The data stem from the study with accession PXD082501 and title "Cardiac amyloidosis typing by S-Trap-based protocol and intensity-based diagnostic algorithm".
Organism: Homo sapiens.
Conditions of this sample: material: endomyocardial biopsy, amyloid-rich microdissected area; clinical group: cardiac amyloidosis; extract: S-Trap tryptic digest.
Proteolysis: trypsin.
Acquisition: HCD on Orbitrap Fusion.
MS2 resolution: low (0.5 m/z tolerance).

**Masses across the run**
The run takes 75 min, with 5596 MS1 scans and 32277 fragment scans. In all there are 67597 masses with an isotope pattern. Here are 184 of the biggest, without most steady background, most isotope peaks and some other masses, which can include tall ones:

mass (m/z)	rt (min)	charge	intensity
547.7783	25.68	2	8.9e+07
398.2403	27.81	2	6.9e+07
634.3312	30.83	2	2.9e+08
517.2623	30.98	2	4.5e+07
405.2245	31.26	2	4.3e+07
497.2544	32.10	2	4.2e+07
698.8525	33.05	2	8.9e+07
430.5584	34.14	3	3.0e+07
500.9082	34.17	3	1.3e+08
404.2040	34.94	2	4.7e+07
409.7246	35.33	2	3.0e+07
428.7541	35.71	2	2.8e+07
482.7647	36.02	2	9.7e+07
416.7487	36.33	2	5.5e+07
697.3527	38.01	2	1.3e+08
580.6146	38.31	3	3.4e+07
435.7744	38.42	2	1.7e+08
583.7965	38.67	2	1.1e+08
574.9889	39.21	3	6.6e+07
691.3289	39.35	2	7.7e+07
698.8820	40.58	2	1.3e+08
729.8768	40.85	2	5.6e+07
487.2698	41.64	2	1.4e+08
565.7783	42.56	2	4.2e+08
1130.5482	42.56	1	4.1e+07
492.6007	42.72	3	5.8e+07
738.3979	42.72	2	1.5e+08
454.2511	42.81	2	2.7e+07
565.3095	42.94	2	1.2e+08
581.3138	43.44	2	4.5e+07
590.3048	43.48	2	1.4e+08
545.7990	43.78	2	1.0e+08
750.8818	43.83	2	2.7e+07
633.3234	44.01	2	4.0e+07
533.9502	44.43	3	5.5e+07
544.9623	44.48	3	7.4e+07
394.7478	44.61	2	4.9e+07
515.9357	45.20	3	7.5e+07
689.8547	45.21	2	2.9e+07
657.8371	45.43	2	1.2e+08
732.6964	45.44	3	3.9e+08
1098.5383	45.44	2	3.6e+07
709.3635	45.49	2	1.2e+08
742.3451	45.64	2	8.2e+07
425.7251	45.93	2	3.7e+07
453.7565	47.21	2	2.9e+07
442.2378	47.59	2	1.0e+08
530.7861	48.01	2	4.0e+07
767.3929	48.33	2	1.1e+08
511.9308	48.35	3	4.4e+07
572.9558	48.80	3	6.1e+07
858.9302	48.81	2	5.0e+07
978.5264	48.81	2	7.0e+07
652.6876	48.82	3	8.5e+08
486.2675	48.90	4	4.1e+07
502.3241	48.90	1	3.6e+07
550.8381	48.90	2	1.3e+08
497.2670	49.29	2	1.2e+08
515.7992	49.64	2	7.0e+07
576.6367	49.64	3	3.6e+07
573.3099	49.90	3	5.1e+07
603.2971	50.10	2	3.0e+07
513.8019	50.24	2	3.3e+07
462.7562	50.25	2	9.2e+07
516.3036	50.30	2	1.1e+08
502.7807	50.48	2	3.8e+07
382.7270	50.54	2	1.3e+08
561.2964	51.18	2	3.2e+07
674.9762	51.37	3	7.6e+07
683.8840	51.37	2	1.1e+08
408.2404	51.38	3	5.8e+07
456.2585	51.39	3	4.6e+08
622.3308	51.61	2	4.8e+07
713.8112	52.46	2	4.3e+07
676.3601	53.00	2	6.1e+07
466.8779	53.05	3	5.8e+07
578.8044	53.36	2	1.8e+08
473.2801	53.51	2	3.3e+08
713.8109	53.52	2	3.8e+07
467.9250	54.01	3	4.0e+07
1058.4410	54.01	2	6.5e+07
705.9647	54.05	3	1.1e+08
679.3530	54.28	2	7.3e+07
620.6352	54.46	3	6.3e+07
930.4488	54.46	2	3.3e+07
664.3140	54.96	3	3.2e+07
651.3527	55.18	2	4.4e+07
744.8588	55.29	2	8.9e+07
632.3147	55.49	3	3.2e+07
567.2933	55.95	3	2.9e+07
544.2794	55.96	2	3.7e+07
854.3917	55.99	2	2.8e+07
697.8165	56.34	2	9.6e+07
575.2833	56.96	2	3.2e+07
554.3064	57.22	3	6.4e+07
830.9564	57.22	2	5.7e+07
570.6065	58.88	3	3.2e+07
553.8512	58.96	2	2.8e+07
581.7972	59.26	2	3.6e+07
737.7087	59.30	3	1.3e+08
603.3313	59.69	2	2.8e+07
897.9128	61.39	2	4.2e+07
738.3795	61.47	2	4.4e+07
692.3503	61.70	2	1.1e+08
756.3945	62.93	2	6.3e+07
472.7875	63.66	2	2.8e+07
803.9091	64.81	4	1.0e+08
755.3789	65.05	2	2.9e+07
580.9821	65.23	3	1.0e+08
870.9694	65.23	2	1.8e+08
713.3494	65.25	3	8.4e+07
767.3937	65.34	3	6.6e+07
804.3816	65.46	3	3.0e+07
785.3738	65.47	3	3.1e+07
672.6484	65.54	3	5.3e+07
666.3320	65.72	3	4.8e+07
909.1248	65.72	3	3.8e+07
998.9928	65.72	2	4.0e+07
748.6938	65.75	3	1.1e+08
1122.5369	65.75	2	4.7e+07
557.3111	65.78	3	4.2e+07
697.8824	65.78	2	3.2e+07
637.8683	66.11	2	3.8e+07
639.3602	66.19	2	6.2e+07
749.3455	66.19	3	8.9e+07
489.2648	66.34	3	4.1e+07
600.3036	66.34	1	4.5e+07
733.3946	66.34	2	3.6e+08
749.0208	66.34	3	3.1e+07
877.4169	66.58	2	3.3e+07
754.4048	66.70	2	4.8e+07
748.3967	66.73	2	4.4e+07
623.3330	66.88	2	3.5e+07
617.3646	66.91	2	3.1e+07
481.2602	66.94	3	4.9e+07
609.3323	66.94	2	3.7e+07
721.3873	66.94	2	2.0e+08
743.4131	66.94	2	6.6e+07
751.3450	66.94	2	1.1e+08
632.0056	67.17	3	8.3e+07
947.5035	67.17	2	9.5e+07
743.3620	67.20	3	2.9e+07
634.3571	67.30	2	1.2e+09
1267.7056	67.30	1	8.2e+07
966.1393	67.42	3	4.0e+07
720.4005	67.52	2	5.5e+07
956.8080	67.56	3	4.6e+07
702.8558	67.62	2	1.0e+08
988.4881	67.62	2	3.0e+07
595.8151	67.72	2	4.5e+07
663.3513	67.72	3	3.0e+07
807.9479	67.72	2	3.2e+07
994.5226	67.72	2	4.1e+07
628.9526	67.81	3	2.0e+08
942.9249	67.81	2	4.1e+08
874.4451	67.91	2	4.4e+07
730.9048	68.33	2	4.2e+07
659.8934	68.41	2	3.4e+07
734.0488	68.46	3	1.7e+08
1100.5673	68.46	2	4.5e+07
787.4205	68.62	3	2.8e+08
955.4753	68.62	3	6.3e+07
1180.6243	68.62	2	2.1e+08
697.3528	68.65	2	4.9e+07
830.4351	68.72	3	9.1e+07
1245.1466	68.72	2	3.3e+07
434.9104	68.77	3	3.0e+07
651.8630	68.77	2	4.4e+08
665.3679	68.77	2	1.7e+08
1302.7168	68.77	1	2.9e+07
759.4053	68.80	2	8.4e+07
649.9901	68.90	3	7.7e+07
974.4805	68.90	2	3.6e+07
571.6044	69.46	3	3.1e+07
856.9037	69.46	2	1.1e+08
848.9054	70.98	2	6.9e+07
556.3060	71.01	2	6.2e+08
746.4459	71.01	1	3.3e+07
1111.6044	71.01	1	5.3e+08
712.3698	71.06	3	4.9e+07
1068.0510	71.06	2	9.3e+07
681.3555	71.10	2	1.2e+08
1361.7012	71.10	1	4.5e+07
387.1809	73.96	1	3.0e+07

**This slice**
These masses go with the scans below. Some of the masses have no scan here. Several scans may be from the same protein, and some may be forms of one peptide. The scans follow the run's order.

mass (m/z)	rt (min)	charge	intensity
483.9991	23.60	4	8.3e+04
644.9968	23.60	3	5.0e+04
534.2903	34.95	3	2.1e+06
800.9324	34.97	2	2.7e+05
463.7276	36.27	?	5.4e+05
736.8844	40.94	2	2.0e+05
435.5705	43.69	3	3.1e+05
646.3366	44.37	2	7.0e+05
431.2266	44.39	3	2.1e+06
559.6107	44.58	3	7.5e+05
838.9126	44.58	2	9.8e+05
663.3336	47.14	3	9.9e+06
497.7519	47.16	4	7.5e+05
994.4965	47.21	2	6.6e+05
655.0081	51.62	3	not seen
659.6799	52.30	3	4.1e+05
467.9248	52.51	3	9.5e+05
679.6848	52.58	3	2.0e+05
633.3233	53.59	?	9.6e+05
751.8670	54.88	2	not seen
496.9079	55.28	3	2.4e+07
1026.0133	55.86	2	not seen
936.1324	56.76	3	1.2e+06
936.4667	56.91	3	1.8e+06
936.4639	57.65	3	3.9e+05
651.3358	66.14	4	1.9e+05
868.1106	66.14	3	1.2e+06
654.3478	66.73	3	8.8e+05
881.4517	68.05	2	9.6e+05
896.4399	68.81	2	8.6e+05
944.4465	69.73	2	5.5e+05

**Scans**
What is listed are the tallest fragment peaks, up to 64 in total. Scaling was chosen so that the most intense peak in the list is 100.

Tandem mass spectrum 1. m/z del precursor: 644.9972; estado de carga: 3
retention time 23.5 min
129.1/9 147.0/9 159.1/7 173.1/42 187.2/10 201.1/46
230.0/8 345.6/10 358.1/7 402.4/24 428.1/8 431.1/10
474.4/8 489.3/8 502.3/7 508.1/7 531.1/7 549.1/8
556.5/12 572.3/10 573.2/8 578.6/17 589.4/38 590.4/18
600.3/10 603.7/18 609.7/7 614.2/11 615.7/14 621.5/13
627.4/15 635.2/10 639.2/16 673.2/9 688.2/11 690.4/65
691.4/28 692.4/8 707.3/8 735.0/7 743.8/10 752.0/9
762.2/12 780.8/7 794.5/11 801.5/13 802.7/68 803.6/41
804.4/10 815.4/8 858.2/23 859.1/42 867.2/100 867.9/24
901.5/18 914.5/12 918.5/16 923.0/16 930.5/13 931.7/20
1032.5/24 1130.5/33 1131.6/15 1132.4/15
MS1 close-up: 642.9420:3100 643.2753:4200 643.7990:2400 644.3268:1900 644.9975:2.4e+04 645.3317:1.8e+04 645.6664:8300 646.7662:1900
Possible sequences: {"AEETQRSVNDLTSQRAK": "very strong, 99%"}
Protein: Myosin-7 (MYH7, P12883)
Labelled peaks:
147.0,y1
502.3,y4
589.4,y5
690.4,y6
918.5,y8
1032.5,y9
609.7,y11 2+
688.2,y12 2+
752.0,y13 2+
802.7,y14 2+
867.2,y15 2+
578.6,y15 3+
931.7,y16 2+
621.5,y16 3+
201.1,b2
431.1,b4
358.1,b6 2+
901.5,b8
1130.5,b10
780.8,b14 2+
129.1,y1-H2O
707.3,b13-H2O 2+
173.1,a2
639.2,prec-H2O 3+
590.4,y5 13C
691.4,y6 13C

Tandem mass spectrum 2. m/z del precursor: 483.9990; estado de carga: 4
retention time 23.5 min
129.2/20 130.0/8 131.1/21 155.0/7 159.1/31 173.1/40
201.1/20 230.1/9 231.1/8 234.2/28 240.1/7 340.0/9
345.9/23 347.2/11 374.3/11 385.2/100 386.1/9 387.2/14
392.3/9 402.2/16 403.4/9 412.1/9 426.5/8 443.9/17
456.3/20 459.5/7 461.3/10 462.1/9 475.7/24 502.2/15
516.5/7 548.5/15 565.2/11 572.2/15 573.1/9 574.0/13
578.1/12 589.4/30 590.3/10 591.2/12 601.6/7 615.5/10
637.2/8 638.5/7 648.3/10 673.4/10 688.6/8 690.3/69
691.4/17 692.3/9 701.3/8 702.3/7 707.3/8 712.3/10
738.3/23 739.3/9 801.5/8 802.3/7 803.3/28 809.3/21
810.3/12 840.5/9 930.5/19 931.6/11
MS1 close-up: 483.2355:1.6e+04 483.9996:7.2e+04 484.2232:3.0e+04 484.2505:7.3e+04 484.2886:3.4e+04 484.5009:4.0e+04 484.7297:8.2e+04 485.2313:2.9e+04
The same neutral mass as scan 1, at another charge and at about the same time. Shared peaks include that scan's y4, y5 and y6.
Possible sequences: {"AEETQRSVNDLTSQRAK": "very strong, 99%"}
Protein: Myosin-7 (MYH7, P12883)
Labelled peaks:
374.3,y3
502.2,y4
589.4,y5
690.3,y6
345.9,y6 2+
803.3,y7
516.5,y9 2+
129.2,y1-H2O
707.3,b13-H2O 2+
173.1,a2
201.1,b2 or y2-NH3
590.3,y5 13C
691.4,y6 13C

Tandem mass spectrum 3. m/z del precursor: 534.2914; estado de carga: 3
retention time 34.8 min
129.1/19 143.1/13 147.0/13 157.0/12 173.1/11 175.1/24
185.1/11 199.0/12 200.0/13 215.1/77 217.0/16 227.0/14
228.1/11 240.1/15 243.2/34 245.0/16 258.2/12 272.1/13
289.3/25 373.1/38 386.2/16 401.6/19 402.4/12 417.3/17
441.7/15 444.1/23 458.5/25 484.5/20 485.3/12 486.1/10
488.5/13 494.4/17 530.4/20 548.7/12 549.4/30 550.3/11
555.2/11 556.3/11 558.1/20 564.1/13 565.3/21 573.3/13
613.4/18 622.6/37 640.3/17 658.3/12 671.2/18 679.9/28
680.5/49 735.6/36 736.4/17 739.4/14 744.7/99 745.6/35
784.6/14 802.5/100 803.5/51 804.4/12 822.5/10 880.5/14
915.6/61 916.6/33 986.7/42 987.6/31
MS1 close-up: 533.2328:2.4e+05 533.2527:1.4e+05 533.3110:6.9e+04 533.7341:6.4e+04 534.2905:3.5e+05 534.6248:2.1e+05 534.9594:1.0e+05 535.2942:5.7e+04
Possible sequences: {"IEDEQALGSQLQK[+14.0157]K": "strong, 90%"}
Protein: Myosin-7 (MYH7, P12883)
Labelled peaks:
289.3,y2
417.3,y3
530.4,y4
802.5,y7
915.6,y8
458.5,y8 2+
986.7,y9
558.1,y10 2+
622.6,y11 2+
679.9,y12 2+
744.7,y13 2+
243.2,b2
129.1,y1-H2O
215.1,a2
803.5,y7 13C
916.6,y8 13C
987.6,y9 13C

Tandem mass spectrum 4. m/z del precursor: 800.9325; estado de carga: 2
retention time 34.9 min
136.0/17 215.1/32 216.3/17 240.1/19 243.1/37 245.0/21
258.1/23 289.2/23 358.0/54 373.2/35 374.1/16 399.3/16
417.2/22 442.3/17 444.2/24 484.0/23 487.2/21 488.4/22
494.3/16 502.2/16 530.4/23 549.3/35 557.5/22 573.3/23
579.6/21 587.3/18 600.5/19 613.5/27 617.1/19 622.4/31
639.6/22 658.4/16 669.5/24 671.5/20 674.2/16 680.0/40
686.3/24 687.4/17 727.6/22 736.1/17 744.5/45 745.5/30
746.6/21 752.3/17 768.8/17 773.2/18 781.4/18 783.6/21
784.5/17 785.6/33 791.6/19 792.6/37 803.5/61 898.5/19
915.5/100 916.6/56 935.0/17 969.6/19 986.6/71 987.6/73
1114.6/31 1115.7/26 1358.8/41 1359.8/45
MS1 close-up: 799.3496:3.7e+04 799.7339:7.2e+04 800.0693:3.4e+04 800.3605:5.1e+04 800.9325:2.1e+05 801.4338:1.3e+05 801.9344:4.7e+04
The same neutral mass as scan 3, in a different charge state and at about the same time. Recurring here: that scan's y2, y3, y4, y8, y9, y11 2+, y12 2+ and y13 2+.
Possible sequences: {"IEDEQALGSQLQK[+14.0157]K": "moderate, 80%", "IEDEQALGSQLQKK[+14.0157]": "very weak, 10%"}
The doubt is over which residue is modified.
Protein: Myosin-7 (MYH7, P12883)
Labelled peaks, taking the likeliest candidate:
289.2,y2
417.2,y3
530.4,y4
658.4,y5
745.5,y6
915.5,y8
986.6,y9
494.3,y9 2+
1114.6,y10
622.4,y11 2+
1358.8,y12
680.0,y12 2+
744.5,y13 2+
243.1,b2
358.0,b3
487.2,b4
686.3,b6
399.3,y3-H2O
613.5,y11-H2O 2+
781.4,b7-H2O
215.1,a2
587.3,a5
916.6,y8 13C
1115.7,y10 13C

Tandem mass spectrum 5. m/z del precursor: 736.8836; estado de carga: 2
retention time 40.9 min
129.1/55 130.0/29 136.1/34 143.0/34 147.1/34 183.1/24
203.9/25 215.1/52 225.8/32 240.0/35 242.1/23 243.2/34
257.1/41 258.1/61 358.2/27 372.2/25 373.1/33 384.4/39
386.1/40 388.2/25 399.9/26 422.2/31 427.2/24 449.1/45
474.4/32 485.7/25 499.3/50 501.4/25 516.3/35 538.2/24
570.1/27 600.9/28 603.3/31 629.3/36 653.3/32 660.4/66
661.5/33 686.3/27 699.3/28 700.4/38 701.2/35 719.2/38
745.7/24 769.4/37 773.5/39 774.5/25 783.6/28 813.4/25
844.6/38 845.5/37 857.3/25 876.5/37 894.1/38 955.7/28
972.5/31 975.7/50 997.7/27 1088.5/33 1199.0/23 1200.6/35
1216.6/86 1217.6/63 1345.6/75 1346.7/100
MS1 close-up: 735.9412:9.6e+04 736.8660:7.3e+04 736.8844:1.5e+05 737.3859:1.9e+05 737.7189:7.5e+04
Possible sequences: {"IED[+14.0157]EQALGSQLQK": "weak, 50%", "IEDE[+14.0157]QALGSQLQK": "very weak, 30%", "IE[+14.0157]DEQALGSQLQK": "very weak, 10%"}
The doubt is over which residue is modified.
Protein: Myosin-7 (MYH7, P12883)
Labelled peaks, taking the likeliest candidate:
147.1,y1
388.2,y3
516.3,y4
603.3,y5
660.4,y6
773.5,y7
844.6,y8
972.5,y9
243.2,b2
372.2,b3
501.4,b4
629.3,b5
700.4,b6
813.4,b7
129.1,y1-H2O
955.7,y9-NH3
215.1,a2
661.5,y6 13C
774.5,y7 13C

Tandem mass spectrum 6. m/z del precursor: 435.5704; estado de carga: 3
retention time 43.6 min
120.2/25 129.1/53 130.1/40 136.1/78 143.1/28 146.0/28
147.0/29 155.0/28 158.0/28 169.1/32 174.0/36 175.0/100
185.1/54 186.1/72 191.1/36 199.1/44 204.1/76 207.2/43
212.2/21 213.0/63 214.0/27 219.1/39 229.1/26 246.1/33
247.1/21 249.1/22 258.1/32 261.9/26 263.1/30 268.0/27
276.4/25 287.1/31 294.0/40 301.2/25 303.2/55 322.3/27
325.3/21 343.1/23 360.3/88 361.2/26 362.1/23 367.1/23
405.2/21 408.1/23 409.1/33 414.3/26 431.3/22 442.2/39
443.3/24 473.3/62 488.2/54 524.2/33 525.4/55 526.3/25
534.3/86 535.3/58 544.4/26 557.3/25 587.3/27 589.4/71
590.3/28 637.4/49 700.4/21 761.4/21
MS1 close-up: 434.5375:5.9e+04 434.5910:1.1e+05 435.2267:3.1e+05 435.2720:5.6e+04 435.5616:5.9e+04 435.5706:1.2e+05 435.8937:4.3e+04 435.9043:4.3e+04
Possible sequences: no peptide assigned

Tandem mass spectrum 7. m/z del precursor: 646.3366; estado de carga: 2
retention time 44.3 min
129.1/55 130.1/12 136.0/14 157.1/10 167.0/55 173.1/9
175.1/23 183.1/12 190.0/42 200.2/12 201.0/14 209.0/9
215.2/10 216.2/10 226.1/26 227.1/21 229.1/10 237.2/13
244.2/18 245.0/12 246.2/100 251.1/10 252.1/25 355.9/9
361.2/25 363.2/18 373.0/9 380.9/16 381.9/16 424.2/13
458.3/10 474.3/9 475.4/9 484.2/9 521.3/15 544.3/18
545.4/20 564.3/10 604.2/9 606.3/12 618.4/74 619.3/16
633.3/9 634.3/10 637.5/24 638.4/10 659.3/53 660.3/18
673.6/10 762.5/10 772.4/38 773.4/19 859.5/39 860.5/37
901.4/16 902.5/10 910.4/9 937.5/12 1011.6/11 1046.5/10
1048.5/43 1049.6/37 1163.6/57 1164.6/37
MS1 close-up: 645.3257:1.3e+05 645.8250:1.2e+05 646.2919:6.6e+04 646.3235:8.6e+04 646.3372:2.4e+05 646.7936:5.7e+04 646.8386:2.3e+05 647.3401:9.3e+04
Possible sequences: {"KDFELNALN[+0.9840]AR": "very strong, 99%"}
Protein: Myosin-7 (MYH7, P12883)
Labelled peaks:
175.1,y1
246.2,y2
361.2,y3
474.3,y4
545.4,y5
659.3,y6
772.4,y7
901.4,y8
1048.5,y9
1163.6,y10
244.2,b2
633.3,b5
1046.5,b9
157.1,y1-H2O
229.1,y2-NH3
226.1,b2-H2O
363.2,a3
637.5,prec-H2O 2+
660.3,y6 13C
773.4,y7 13C
902.5,y8 13C
1164.6,y10 13C

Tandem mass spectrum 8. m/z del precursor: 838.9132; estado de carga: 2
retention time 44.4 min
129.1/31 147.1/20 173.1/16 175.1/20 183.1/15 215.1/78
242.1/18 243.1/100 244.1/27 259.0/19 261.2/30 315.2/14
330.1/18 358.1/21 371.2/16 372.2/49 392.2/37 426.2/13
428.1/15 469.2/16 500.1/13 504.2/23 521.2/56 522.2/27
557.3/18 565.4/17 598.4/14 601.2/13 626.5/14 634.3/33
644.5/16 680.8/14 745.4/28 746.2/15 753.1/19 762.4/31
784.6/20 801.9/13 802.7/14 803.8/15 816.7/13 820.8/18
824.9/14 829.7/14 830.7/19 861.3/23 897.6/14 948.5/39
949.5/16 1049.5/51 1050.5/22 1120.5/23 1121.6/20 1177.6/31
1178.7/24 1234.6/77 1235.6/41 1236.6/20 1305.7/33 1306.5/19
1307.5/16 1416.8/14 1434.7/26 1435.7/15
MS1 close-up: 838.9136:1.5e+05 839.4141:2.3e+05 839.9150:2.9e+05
Possible sequences: {"LEEAGGATSVQIEMNK": "very strong, 99%"}
Protein: Myosin-7 (MYH7, P12883) (or a close relative)
Labelled peaks:
147.1,y1
261.2,y2
392.2,y3
521.2,y4
634.3,y5
762.4,y6
861.3,y7
948.5,y8
1049.5,y9
1120.5,y10
1177.6,y11
1234.6,y12
1305.7,y13
1434.7,y14
243.1,b2
372.2,b3
500.1,b5
557.3,b6
129.1,y1-H2O
504.2,y4-NH3
745.4,y6-NH3
644.5,y13-H2O 2+
426.2,b4-NH3
215.1,a2
829.7,prec-H2O 2+
949.5,y8 13C
1050.5,y9 13C
1121.6,y10 13C
1178.7,y11 13C
1235.6,y12 13C
1306.5,y13 13C
1435.7,y14 13C

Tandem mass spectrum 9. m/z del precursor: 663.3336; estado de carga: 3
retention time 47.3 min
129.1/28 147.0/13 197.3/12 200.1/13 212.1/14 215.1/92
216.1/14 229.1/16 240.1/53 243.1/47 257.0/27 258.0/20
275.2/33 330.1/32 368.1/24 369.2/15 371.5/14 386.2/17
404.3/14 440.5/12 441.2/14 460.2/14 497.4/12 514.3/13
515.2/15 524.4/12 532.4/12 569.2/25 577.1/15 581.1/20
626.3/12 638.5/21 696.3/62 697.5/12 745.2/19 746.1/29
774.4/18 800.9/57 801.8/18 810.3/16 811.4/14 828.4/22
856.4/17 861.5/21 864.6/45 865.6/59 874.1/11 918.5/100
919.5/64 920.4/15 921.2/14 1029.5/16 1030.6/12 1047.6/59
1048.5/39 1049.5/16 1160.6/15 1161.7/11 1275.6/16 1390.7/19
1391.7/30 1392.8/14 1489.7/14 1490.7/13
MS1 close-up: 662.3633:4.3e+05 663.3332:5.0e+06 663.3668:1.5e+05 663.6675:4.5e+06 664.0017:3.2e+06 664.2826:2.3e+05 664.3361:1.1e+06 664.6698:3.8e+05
Possible sequences: {"LEQQVDDLEGSLEQEKK": "very strong, 99%"}
Protein: Myosin-7 (MYH7, P12883) (or a close relative)
Labelled peaks:
147.0,y1
275.2,y2
404.3,y3
532.4,y4
774.4,y6
861.5,y7
918.5,y8
460.2,y8 2+
1047.6,y9
524.4,y9 2+
1160.6,y10
581.1,y10 2+
1275.6,y11
638.5,y11 2+
1390.7,y12
696.3,y12 2+
1489.7,y13
497.4,y13 3+
243.1,b2
828.4,b7
129.1,y1-H2O
514.3,y4-H2O
1029.5,y9-H2O
864.6,y15-H2O 2+
810.3,b7-H2O
215.1,a2
515.2,y4-NH3 or y9-H2O 2+
919.5,y8 13C
1030.6,y9-H2O 13C
1048.5,y9 13C
1161.7,y10 13C
1490.7,y13 13C

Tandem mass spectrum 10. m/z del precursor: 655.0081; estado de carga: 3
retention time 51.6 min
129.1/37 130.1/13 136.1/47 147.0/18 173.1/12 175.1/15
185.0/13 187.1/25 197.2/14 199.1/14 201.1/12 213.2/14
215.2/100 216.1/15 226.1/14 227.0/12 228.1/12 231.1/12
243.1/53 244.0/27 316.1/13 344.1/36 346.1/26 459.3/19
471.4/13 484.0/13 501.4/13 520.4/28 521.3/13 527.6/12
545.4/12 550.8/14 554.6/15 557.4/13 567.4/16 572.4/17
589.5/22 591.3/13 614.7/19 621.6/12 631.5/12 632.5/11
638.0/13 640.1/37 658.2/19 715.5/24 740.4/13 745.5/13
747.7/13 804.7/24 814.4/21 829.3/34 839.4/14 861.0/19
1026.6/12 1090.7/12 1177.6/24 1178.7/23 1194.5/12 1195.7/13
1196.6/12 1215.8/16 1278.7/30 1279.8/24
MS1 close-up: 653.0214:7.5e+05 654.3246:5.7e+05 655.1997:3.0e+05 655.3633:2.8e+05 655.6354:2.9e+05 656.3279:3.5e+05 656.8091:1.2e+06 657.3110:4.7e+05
Possible sequences: {"LELDDVTSNM[+15.9949]EQIIKAK": "very strong, 99%"}
Protein: Myosin-7 (MYH7, P12883) (or a close relative)
Labelled peaks:
147.0,y1
346.1,y3
459.3,y4
572.4,y5
829.3,y7
1177.6,y10
589.5,y10 2+
1278.7,y11
640.1,y11 2+
804.7,y14 2+
861.0,y15 2+
243.1,b2
129.1,y1-H2O
201.1,y2-NH3
215.2,a2
1279.8,y11 13C

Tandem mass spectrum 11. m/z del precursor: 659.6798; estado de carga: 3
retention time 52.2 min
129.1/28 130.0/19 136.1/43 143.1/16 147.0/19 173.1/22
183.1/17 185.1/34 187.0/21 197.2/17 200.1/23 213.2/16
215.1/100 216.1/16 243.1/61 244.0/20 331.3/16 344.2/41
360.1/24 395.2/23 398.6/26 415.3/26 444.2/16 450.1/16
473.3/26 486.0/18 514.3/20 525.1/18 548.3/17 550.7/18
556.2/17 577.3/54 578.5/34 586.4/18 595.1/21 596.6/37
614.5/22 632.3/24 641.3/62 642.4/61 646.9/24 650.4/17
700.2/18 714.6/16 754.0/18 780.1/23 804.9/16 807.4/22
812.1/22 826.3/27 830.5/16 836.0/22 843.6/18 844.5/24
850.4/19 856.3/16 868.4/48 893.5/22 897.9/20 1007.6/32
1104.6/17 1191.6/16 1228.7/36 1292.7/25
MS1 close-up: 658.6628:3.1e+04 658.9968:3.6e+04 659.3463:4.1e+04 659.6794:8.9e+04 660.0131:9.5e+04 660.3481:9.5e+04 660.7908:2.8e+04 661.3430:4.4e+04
Compared with scan 10, this peptide measures about 14.02 Da heavier. Recurring here: scan 10's b2 and y1. Moved by the same mass: scan 10's y3 to 360.1, y4 to 473.3, y5 to 586.4, y7 to 843.6, y10 to 1191.6.
Possible sequences: {"LELDDVTSNM[+15.9949]EQIIK[+14.0157]AK": "strong, 90%"}
Protein: Myosin-7 (MYH7, P12883) (or a close relative)
Labelled peaks:
147.0,y1
360.1,y3
473.3,y4
586.4,y5
714.6,y6
843.6,y7
1104.6,y9
1191.6,y10
596.6,y10 2+
1292.7,y11
646.9,y11 2+
754.0,y13 2+
868.4,y15 2+
243.1,b2
632.3,b11 2+
129.1,y1-H2O
200.1,y2-H2O
215.1,a2

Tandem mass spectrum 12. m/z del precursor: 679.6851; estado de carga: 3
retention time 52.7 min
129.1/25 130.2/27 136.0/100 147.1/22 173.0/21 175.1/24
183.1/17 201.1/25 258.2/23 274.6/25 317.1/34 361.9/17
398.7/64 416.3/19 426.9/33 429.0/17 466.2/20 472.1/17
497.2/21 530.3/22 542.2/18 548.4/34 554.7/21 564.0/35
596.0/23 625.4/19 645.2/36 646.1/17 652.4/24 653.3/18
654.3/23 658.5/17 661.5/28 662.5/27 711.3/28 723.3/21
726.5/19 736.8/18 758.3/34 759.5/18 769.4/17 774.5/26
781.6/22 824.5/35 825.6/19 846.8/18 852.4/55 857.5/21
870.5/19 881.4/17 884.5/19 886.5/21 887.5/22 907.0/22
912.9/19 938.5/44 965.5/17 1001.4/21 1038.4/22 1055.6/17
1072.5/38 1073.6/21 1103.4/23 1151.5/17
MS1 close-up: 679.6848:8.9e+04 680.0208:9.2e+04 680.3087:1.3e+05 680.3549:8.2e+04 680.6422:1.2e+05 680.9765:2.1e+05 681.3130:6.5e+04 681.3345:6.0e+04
Possible sequences: no peptide assigned

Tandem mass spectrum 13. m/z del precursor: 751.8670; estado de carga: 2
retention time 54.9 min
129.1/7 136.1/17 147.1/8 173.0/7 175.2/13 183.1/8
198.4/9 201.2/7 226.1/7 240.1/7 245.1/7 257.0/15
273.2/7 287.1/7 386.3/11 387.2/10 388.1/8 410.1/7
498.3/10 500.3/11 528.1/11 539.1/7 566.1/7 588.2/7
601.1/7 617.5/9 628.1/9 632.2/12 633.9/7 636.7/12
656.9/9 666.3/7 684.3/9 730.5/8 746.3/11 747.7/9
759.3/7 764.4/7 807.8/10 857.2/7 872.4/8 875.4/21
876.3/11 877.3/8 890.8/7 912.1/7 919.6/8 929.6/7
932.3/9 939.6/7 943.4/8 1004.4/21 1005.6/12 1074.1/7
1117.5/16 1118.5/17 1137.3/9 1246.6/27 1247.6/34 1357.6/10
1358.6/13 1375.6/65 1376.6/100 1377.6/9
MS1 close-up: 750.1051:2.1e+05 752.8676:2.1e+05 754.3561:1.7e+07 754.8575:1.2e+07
Possible sequences: {"IE[+14.0157]ELEEEIEAER": "weak, 45%", "IE[+14.0157]ELEEELEAER": "weak, 45%", "something unlisted": "very weak, 10%"}
The sequence fits with Ile and with Leu.
Protein: Myosin-7 (MYH7, P12883) (or a close relative)
Labelled peaks, taking the likeliest candidate:
175.2,y1
617.5,y5
746.3,y6
875.4,y7
1004.4,y8
1117.5,y9
1246.6,y10
257.0,b2
386.3,b3
287.1,y2-NH3
240.1,b2-NH3
876.3,y7 13C
1005.6,y8 13C

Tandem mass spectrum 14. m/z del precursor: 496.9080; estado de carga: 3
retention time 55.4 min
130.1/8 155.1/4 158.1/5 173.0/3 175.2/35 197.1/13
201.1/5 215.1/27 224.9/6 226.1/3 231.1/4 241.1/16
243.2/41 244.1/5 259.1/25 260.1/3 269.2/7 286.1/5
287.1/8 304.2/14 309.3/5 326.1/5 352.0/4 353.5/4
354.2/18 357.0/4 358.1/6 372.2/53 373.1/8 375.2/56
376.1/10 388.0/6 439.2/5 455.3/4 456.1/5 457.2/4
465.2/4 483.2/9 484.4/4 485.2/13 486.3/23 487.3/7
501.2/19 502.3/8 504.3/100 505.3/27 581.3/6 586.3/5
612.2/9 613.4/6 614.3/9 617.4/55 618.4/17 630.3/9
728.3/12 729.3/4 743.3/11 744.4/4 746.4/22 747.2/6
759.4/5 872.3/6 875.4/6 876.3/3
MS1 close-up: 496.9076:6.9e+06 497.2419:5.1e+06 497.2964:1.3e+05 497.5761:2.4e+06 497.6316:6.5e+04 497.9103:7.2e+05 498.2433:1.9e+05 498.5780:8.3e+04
Possible sequences: {"IEELEEEIEAER": "weak, 50%", "IEELEEELEAER": "weak, 50%"}
The sequence fits with Ile and with Leu.
Protein: Myosin-7 (MYH7, P12883) (or a close relative)
Labelled peaks, taking the likeliest candidate:
175.2,y1
304.2,y2
375.2,y3
504.3,y4
617.4,y5
746.4,y6
875.4,y7
243.2,b2
485.2,b4
614.3,b5
743.3,b6
872.3,b7
158.1,y1-NH3
286.1,y2-H2O
287.1,y2-NH3
486.3,y4-H2O
354.2,b3-H2O
215.1,a2
586.3,a5
372.2,b3 or b6 2+
376.1,y3 13C
505.3,y4 13C
618.4,y5 13C
744.4,b6 13C
747.2,y6 13C
876.3,y7 13C

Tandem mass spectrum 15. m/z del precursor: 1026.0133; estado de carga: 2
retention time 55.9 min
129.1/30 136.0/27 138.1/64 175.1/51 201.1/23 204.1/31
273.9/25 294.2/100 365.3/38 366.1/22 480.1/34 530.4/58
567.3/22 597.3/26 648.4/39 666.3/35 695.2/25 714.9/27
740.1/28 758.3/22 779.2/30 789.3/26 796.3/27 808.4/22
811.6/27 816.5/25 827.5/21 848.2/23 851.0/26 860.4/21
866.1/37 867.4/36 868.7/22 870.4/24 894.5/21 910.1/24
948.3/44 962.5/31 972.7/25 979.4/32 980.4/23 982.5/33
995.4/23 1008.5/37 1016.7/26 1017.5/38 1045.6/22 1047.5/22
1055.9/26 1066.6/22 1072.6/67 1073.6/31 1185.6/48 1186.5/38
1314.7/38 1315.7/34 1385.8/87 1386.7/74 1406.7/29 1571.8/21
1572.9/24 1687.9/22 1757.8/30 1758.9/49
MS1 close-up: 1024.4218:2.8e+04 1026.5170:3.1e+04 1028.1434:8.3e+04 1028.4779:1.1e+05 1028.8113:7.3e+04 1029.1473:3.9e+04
Possible sequences: {"[+27.9949]-KHADSVAELGEQIDNLQR": "moderate, 75%", "something unlisted": "very weak, 25%"}
Protein: Myosin-7 (MYH7, P12883) (or a close relative), if the peptide is right
Labelled peaks:
175.1,y1
530.4,y4
758.3,y6
1072.6,y9
1185.6,y10
1314.7,y11
1385.8,y12
1571.8,y14
1757.8,y16
948.3,y17 2+
294.2,b2
365.3,b3
480.1,b4
567.3,b5
666.3,b6
979.4,b9
1406.7,b13
870.4,y16-H2O 2+
648.4,b6-H2O
962.5,b9-NH3
129.1,a1
980.4,b9 13C
1073.6,y9 13C
1186.5,y10 13C
1315.7,y11 13C
1386.7,y12 13C
1572.9,y14 13C

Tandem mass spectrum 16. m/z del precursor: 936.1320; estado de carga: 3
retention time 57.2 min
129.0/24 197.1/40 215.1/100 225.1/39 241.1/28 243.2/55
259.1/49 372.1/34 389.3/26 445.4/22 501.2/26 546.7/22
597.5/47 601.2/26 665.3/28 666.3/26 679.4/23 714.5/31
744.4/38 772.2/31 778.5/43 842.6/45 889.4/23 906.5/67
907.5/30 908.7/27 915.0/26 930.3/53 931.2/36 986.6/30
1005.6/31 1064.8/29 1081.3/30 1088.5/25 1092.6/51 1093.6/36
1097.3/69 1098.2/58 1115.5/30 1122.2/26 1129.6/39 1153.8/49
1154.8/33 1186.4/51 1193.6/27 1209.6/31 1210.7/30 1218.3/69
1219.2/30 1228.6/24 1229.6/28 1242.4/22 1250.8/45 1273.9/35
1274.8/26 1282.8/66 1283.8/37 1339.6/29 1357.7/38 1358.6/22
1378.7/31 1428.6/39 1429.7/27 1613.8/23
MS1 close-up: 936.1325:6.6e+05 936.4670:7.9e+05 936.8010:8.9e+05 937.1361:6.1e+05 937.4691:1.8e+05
Possible sequences: {"ELEEISERLEEAGGATSVQIEM[+15.9949]NKK": "very strong, 99%"}
Protein: Myosin-7 (MYH7, P12883) (or a close relative)
Labelled peaks:
389.3,y3
665.3,y5
778.5,y6
906.5,y7
1005.6,y8
1092.6,y9
546.7,y9 2+
1193.6,y10
597.5,y10 2+
1378.7,y13
1097.3,y20 2+
1153.8,y21 2+
1218.3,y22 2+
1282.8,y23 2+
243.2,b2
372.1,b3
501.2,b4
986.6,b8
1228.6,b10
1357.7,b11
679.4,b11 2+
1428.6,b12
772.2,b14 2+
1613.8,b15
1209.6,b22 2+
129.0,y1-H2O
889.4,y7-NH3
215.1,a2
1088.5,y20-NH3 2+ or y20-H2O 2+
1339.6,b11-H2O or y24 2+
930.3,prec-H2O 3+
907.5,y7 13C
1093.6,y9 13C
1358.6,b11 13C
1429.7,b12 13C

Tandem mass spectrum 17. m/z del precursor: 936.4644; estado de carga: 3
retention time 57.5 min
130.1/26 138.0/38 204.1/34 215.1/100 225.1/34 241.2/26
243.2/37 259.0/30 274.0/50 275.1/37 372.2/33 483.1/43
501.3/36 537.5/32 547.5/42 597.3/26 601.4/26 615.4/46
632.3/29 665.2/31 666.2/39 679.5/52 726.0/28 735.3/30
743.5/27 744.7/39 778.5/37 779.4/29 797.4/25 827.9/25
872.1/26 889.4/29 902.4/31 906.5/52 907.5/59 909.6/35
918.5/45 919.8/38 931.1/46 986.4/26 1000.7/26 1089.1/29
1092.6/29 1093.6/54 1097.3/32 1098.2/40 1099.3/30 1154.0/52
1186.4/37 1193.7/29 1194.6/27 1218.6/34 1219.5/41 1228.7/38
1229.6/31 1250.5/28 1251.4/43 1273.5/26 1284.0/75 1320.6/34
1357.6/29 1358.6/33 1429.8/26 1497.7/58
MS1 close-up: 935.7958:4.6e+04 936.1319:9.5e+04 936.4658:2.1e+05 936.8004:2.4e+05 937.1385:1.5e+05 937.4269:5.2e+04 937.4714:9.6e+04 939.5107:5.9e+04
Relative to scan 16, the neutral mass is about 1.00 Da heavier. The peaks in common include that scan's b3, b4, b8, b10, b11, b11 2+, y21 2+ and y22 2+.
Possible sequences: {"ELEEISERLEEAGGATSVQIEM[+15.9949]N[+0.9840]KK": "strong, 85%", "something unlisted": "very weak, 15%"}
Protein: Myosin-7 (MYH7, P12883) (or a close relative)
Labelled peaks:
779.4,y6
907.5,y7
1093.6,y9
547.5,y9 2+
1194.6,y10
726.0,y14 2+
1154.0,y21 2+
1218.6,y22 2+
243.2,b2
372.2,b3
501.3,b4
986.4,b8
1228.7,b10
1357.6,b11
679.5,b11 2+
743.5,b13 2+
130.1,y1-NH3
889.4,y7-H2O
225.1,b2-H2O
215.1,a2
1229.6,b10 13C

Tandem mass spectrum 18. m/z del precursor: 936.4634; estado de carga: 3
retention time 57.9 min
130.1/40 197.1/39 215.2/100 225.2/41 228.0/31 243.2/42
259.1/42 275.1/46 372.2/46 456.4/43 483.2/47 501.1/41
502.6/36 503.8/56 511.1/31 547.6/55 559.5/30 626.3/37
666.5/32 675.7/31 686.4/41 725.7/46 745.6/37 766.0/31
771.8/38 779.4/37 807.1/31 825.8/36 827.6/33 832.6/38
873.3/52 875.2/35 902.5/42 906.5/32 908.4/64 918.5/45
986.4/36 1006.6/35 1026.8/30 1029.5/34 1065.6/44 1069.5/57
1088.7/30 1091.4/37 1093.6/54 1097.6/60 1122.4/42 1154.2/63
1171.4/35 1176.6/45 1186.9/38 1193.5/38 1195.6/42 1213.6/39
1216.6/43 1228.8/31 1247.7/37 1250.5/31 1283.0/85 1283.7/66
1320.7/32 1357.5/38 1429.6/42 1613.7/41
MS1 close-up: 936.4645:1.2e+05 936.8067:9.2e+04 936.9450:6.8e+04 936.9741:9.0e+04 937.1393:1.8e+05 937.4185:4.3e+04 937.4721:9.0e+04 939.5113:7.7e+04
The same precursor as scan 17 and at about the same time. Recurring here: that scan's b4, b8, b10, b11, y6, y9, y14 2+ and y21 2+.
Possible sequences: {"ELEEISERLEEAGGATSVQIEM[+15.9949]N[+0.9840]KK": "strong, 95%"}
Protein: Myosin-7 (MYH7, P12883) (or a close relative)
Labelled peaks:
275.1,y2
666.5,y5
779.4,y6
1006.6,y8
1093.6,y9
725.7,y14 2+
1097.6,y20 2+
1154.2,y21 2+
1283.0,y23 2+
243.2,b2
372.2,b3
501.1,b4
986.4,b8
1228.8,b10
1357.5,b11
771.8,b14 2+
1613.7,b15
1088.7,y20-H2O 2+
215.2,a2

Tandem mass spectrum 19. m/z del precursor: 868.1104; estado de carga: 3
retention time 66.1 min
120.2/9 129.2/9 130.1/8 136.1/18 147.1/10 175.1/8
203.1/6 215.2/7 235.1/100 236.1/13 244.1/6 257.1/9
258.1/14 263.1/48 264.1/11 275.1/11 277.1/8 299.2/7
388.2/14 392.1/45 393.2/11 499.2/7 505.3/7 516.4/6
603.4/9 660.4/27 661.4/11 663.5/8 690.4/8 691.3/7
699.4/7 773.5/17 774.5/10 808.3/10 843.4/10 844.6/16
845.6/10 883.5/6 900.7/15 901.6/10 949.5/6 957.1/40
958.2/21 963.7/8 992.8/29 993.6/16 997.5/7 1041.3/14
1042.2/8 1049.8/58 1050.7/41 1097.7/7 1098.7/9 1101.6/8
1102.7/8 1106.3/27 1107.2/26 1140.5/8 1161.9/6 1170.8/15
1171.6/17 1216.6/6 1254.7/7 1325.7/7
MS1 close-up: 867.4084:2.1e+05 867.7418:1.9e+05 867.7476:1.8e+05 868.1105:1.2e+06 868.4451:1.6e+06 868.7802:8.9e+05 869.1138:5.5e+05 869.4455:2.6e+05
Possible sequences: {"DFELNALNARIEDEQALGSQLQK": "very strong, 99%"}
Protein: Myosin-7 (MYH7, P12883)
Labelled peaks:
147.1,y1
275.1,y2
388.2,y3
516.4,y4
603.4,y5
660.4,y6
773.5,y7
844.6,y8
1101.6,y10
1216.6,y11
808.3,y14 2+
843.4,y15 2+
900.7,y16 2+
957.1,y17 2+
992.8,y18 2+
1049.8,y19 2+
1106.3,y20 2+
1170.8,y21 2+
263.1,b2
392.1,b3
505.3,b4
690.4,b6
129.2,y1-H2O
257.1,y2-H2O
258.1,y2-NH3
499.2,y4-NH3
235.1,a2
120.2,imm F
393.2,b3 13C
661.4,y6 13C
774.5,y7 13C
845.6,y8 13C

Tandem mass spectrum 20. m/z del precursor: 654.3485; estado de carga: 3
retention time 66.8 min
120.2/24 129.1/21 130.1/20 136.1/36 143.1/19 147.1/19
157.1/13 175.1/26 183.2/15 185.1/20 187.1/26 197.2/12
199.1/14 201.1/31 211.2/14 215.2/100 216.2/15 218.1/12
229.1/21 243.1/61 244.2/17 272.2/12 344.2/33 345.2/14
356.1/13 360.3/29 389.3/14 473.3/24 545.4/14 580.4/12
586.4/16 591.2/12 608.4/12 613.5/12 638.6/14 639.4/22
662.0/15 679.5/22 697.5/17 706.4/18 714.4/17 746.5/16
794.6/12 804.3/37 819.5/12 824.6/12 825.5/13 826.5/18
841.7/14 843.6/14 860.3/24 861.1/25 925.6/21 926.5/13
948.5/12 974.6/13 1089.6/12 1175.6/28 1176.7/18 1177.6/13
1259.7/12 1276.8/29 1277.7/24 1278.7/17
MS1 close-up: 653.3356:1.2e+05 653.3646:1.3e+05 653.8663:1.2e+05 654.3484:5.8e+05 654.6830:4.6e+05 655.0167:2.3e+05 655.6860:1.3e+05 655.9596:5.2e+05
Against scan 11, the neutral mass is about 15.99 Da lighter. Recurring here: scan 11's b2, y1, y3, y4, y5, y6 and y7. Shifted by that mass: scan 11's y10 to 1175.6, y11 to 1276.8.
Possible sequences: {"LELDDVTSNMEQIIK[+14.0157]AK": "strong, 90%"}
Protein: Myosin-7 (MYH7, P12883) (or a close relative)
Labelled peaks:
147.1,y1
218.1,y2
360.3,y3
473.3,y4
586.4,y5
714.4,y6
843.6,y7
974.6,y8
1175.6,y10
1276.8,y11
243.1,b2
356.1,b3
129.1,y1-H2O
201.1,y2-NH3
697.5,y6-NH3
825.5,y7-H2O
826.5,y7-NH3
1259.7,y11-NH3
794.6,y14-H2O 2+
215.2,a2
679.5,b12-H2O 2+ or y12-H2O 2+
1176.7,y10 13C
1277.7,y11 13C

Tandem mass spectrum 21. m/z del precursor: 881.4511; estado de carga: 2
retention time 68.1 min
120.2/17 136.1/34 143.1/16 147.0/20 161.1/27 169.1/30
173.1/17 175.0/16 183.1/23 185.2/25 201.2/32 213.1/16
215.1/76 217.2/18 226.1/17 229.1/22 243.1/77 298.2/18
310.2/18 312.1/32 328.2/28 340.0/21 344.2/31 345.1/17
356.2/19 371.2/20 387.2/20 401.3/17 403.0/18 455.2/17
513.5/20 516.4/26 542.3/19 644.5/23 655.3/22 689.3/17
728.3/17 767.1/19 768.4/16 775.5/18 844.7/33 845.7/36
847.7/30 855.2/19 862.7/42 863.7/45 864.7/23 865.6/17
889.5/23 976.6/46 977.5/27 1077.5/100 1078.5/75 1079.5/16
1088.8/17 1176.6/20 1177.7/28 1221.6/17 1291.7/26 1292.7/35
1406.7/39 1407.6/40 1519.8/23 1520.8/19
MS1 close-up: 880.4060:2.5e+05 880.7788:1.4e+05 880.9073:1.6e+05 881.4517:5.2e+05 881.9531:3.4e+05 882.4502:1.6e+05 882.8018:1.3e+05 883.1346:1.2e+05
Against scan 20, this peptide measures about 199.14 Da lighter. Recurring here: that scan's b2 and b3. Moved by the same mass: that scan's y3 to 161.1 (y1 here), y5 to 387.2 (y3 here), y7 to 644.5 (y5 here), y8 to 775.5 (y6 here), y10 to 976.6 (y8 here).
Possible sequences: {"LELDDVTSNMEQIIK[+14.0157]": "strong, 90%"}
Protein: Myosin-7 (MYH7, P12883) (or a close relative)
Labelled peaks:
161.1,y1
387.2,y3
644.5,y5
775.5,y6
889.5,y7
976.6,y8
1077.5,y9
1176.6,y10
1291.7,y11
1406.7,y12
1519.8,y13
243.1,b2
356.2,b3
143.1,y1-H2O
226.1,b2-NH3
768.4,b7-H2O
215.1,a2
328.2,a3
977.5,y8 13C
1078.5,y9 13C
1407.6,y12 13C
1520.8,y13 13C

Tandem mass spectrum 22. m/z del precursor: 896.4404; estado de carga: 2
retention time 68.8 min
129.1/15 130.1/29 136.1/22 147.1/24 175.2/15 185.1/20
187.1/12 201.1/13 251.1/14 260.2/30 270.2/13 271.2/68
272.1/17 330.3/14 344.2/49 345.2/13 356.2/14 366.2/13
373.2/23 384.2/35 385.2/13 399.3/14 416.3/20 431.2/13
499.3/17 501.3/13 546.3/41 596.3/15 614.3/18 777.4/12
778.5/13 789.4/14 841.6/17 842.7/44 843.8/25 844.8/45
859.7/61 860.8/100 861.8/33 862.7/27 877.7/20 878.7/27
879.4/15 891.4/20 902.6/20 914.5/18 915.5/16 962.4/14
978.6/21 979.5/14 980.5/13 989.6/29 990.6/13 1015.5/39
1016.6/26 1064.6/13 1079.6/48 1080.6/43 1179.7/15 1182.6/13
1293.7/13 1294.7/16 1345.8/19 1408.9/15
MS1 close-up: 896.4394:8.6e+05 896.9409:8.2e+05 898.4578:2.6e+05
Possible sequences: {"[+27.9949]-LELDDVTSNM[+15.9949]EQIIK": "strong, 85%", "something unlisted": "very weak, 15%"}
Protein: Myosin-7 (MYH7, P12883) (or a close relative)
Labelled peaks:
147.1,y1
260.2,y2
373.2,y3
501.3,y4
777.4,y6
891.4,y7
978.6,y8
1079.6,y9
1293.7,y11
271.2,b2
384.2,b3
499.3,b4
614.3,b5
1015.5,b9
129.1,y1-H2O
130.1,y1-NH3
366.2,b3-H2O
596.3,b5-H2O
356.2,a3
385.2,b3 13C
979.5,y8 13C
1016.6,b9 13C

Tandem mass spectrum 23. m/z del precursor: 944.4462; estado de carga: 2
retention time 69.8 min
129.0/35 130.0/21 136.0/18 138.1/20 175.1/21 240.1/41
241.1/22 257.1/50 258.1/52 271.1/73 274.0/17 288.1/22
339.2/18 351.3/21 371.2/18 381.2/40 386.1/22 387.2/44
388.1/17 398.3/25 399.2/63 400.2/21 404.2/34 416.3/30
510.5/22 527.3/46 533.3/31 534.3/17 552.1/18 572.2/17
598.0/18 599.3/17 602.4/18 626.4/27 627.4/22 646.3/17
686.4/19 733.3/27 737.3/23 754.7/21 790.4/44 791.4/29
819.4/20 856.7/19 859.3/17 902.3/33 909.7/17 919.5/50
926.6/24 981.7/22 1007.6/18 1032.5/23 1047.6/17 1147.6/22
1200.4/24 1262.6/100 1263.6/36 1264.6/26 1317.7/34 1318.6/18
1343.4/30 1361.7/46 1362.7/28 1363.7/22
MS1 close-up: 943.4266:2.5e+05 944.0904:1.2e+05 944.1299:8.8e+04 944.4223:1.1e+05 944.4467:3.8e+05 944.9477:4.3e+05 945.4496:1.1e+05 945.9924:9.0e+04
Possible sequences: {"[+27.9949]-LEQQVDDLEGSLEQEK": "moderate, 80%", "something unlisted": "very weak, 20%"}
Protein: Myosin-7 (MYH7, P12883) (or a close relative), if the peptide is right
Labelled peaks:
404.2,y3
533.3,y4
646.3,y5
733.3,y6
790.4,y7
919.5,y8
1032.5,y9
1147.6,y10
1262.6,y11
1361.7,y12
271.1,b2
399.2,b3
527.3,b4
626.4,b5
129.0,y1-H2O
386.1,y3-H2O
387.2,y3-NH3
381.2,b3-H2O
371.2,a3
400.2,b3 13C
1263.6,y11 13C
1362.7,y12 13C

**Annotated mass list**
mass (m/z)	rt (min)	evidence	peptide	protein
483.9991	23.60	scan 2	AEETQRSVNDLTSQRAK	MYH7
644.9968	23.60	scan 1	AEETQRSVNDLTSQRAK	MYH7
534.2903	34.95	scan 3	IEDEQALGSQLQK[+14.0157]K	MYH7
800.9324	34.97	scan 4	IEDEQALGSQLQK[+14.0157]K (site uncertain)	MYH7
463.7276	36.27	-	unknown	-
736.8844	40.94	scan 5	IED[+14.0157]EQALGSQLQK (site uncertain)	MYH7
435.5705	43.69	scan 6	unknown	-
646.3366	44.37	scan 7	KDFELNALN[+0.9840]AR	MYH7
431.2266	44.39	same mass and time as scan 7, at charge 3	KDFELNALN[+0.9840]AR	MYH7
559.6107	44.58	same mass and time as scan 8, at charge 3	LEEAGGATSVQIEMNK	MYH7 (or a close relative)
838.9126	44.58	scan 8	LEEAGGATSVQIEMNK	MYH7 (or a close relative)
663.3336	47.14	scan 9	LEQQVDDLEGSLEQEKK	MYH7 (or a close relative)
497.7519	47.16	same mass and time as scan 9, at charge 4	LEQQVDDLEGSLEQEKK	MYH7 (or a close relative)
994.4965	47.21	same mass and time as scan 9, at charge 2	LEQQVDDLEGSLEQEKK	MYH7 (or a close relative)
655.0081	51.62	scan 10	LELDDVTSNM[+15.9949]EQIIKAK	MYH7 (or a close relative)
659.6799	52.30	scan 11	LELDDVTSNM[+15.9949]EQIIK[+14.0157]AK	MYH7 (or a close relative)
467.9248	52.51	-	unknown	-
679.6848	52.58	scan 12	unknown	-
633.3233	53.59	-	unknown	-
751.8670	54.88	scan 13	IE[+14.0157]ELEEEIEAER (I or L uncertain)	MYH7 (or a close relative)
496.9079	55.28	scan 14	IEELEEEIEAER (I or L uncertain)	MYH7 (or a close relative)
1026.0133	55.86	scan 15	[+27.9949]-KHADSVAELGEQIDNLQR (uncertain)	MYH7 (or a close relative), if the peptide is right
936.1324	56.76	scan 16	ELEEISERLEEAGGATSVQIEM[+15.9949]NKK	MYH7 (or a close relative)
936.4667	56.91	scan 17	ELEEISERLEEAGGATSVQIEM[+15.9949]N[+0.9840]KK	MYH7 (or a close relative)
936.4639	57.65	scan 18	ELEEISERLEEAGGATSVQIEM[+15.9949]N[+0.9840]KK	MYH7 (or a close relative)
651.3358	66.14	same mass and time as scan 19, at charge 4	DFELNALNARIEDEQALGSQLQK	MYH7
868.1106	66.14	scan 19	DFELNALNARIEDEQALGSQLQK	MYH7
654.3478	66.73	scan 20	LELDDVTSNMEQIIK[+14.0157]AK	MYH7 (or a close relative)
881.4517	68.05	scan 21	LELDDVTSNMEQIIK[+14.0157]	MYH7 (or a close relative)
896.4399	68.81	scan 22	[+27.9949]-LELDDVTSNM[+15.9949]EQIIK	MYH7 (or a close relative)
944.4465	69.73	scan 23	[+27.9949]-LEQQVDDLEGSLEQEK (uncertain)	MYH7 (or a close relative), if the peptide is right

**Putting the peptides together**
- Scans 1, 2, 3, 4, 5, 7, 8, 9, 10, 11, 13, 14, 16, 17, 18, 19, 20, 21 and 22: 11 peptides of Myosin-7 (MYH7, P12883). These scans cover residues 1027-1043, 1083-1107, 1115-1126, 1142-1166, 1226-1242 and 1263-1279 of its 1935 residues. 6 of the peptides could also come from a close relative. Scans 15 and 23 may belong here too.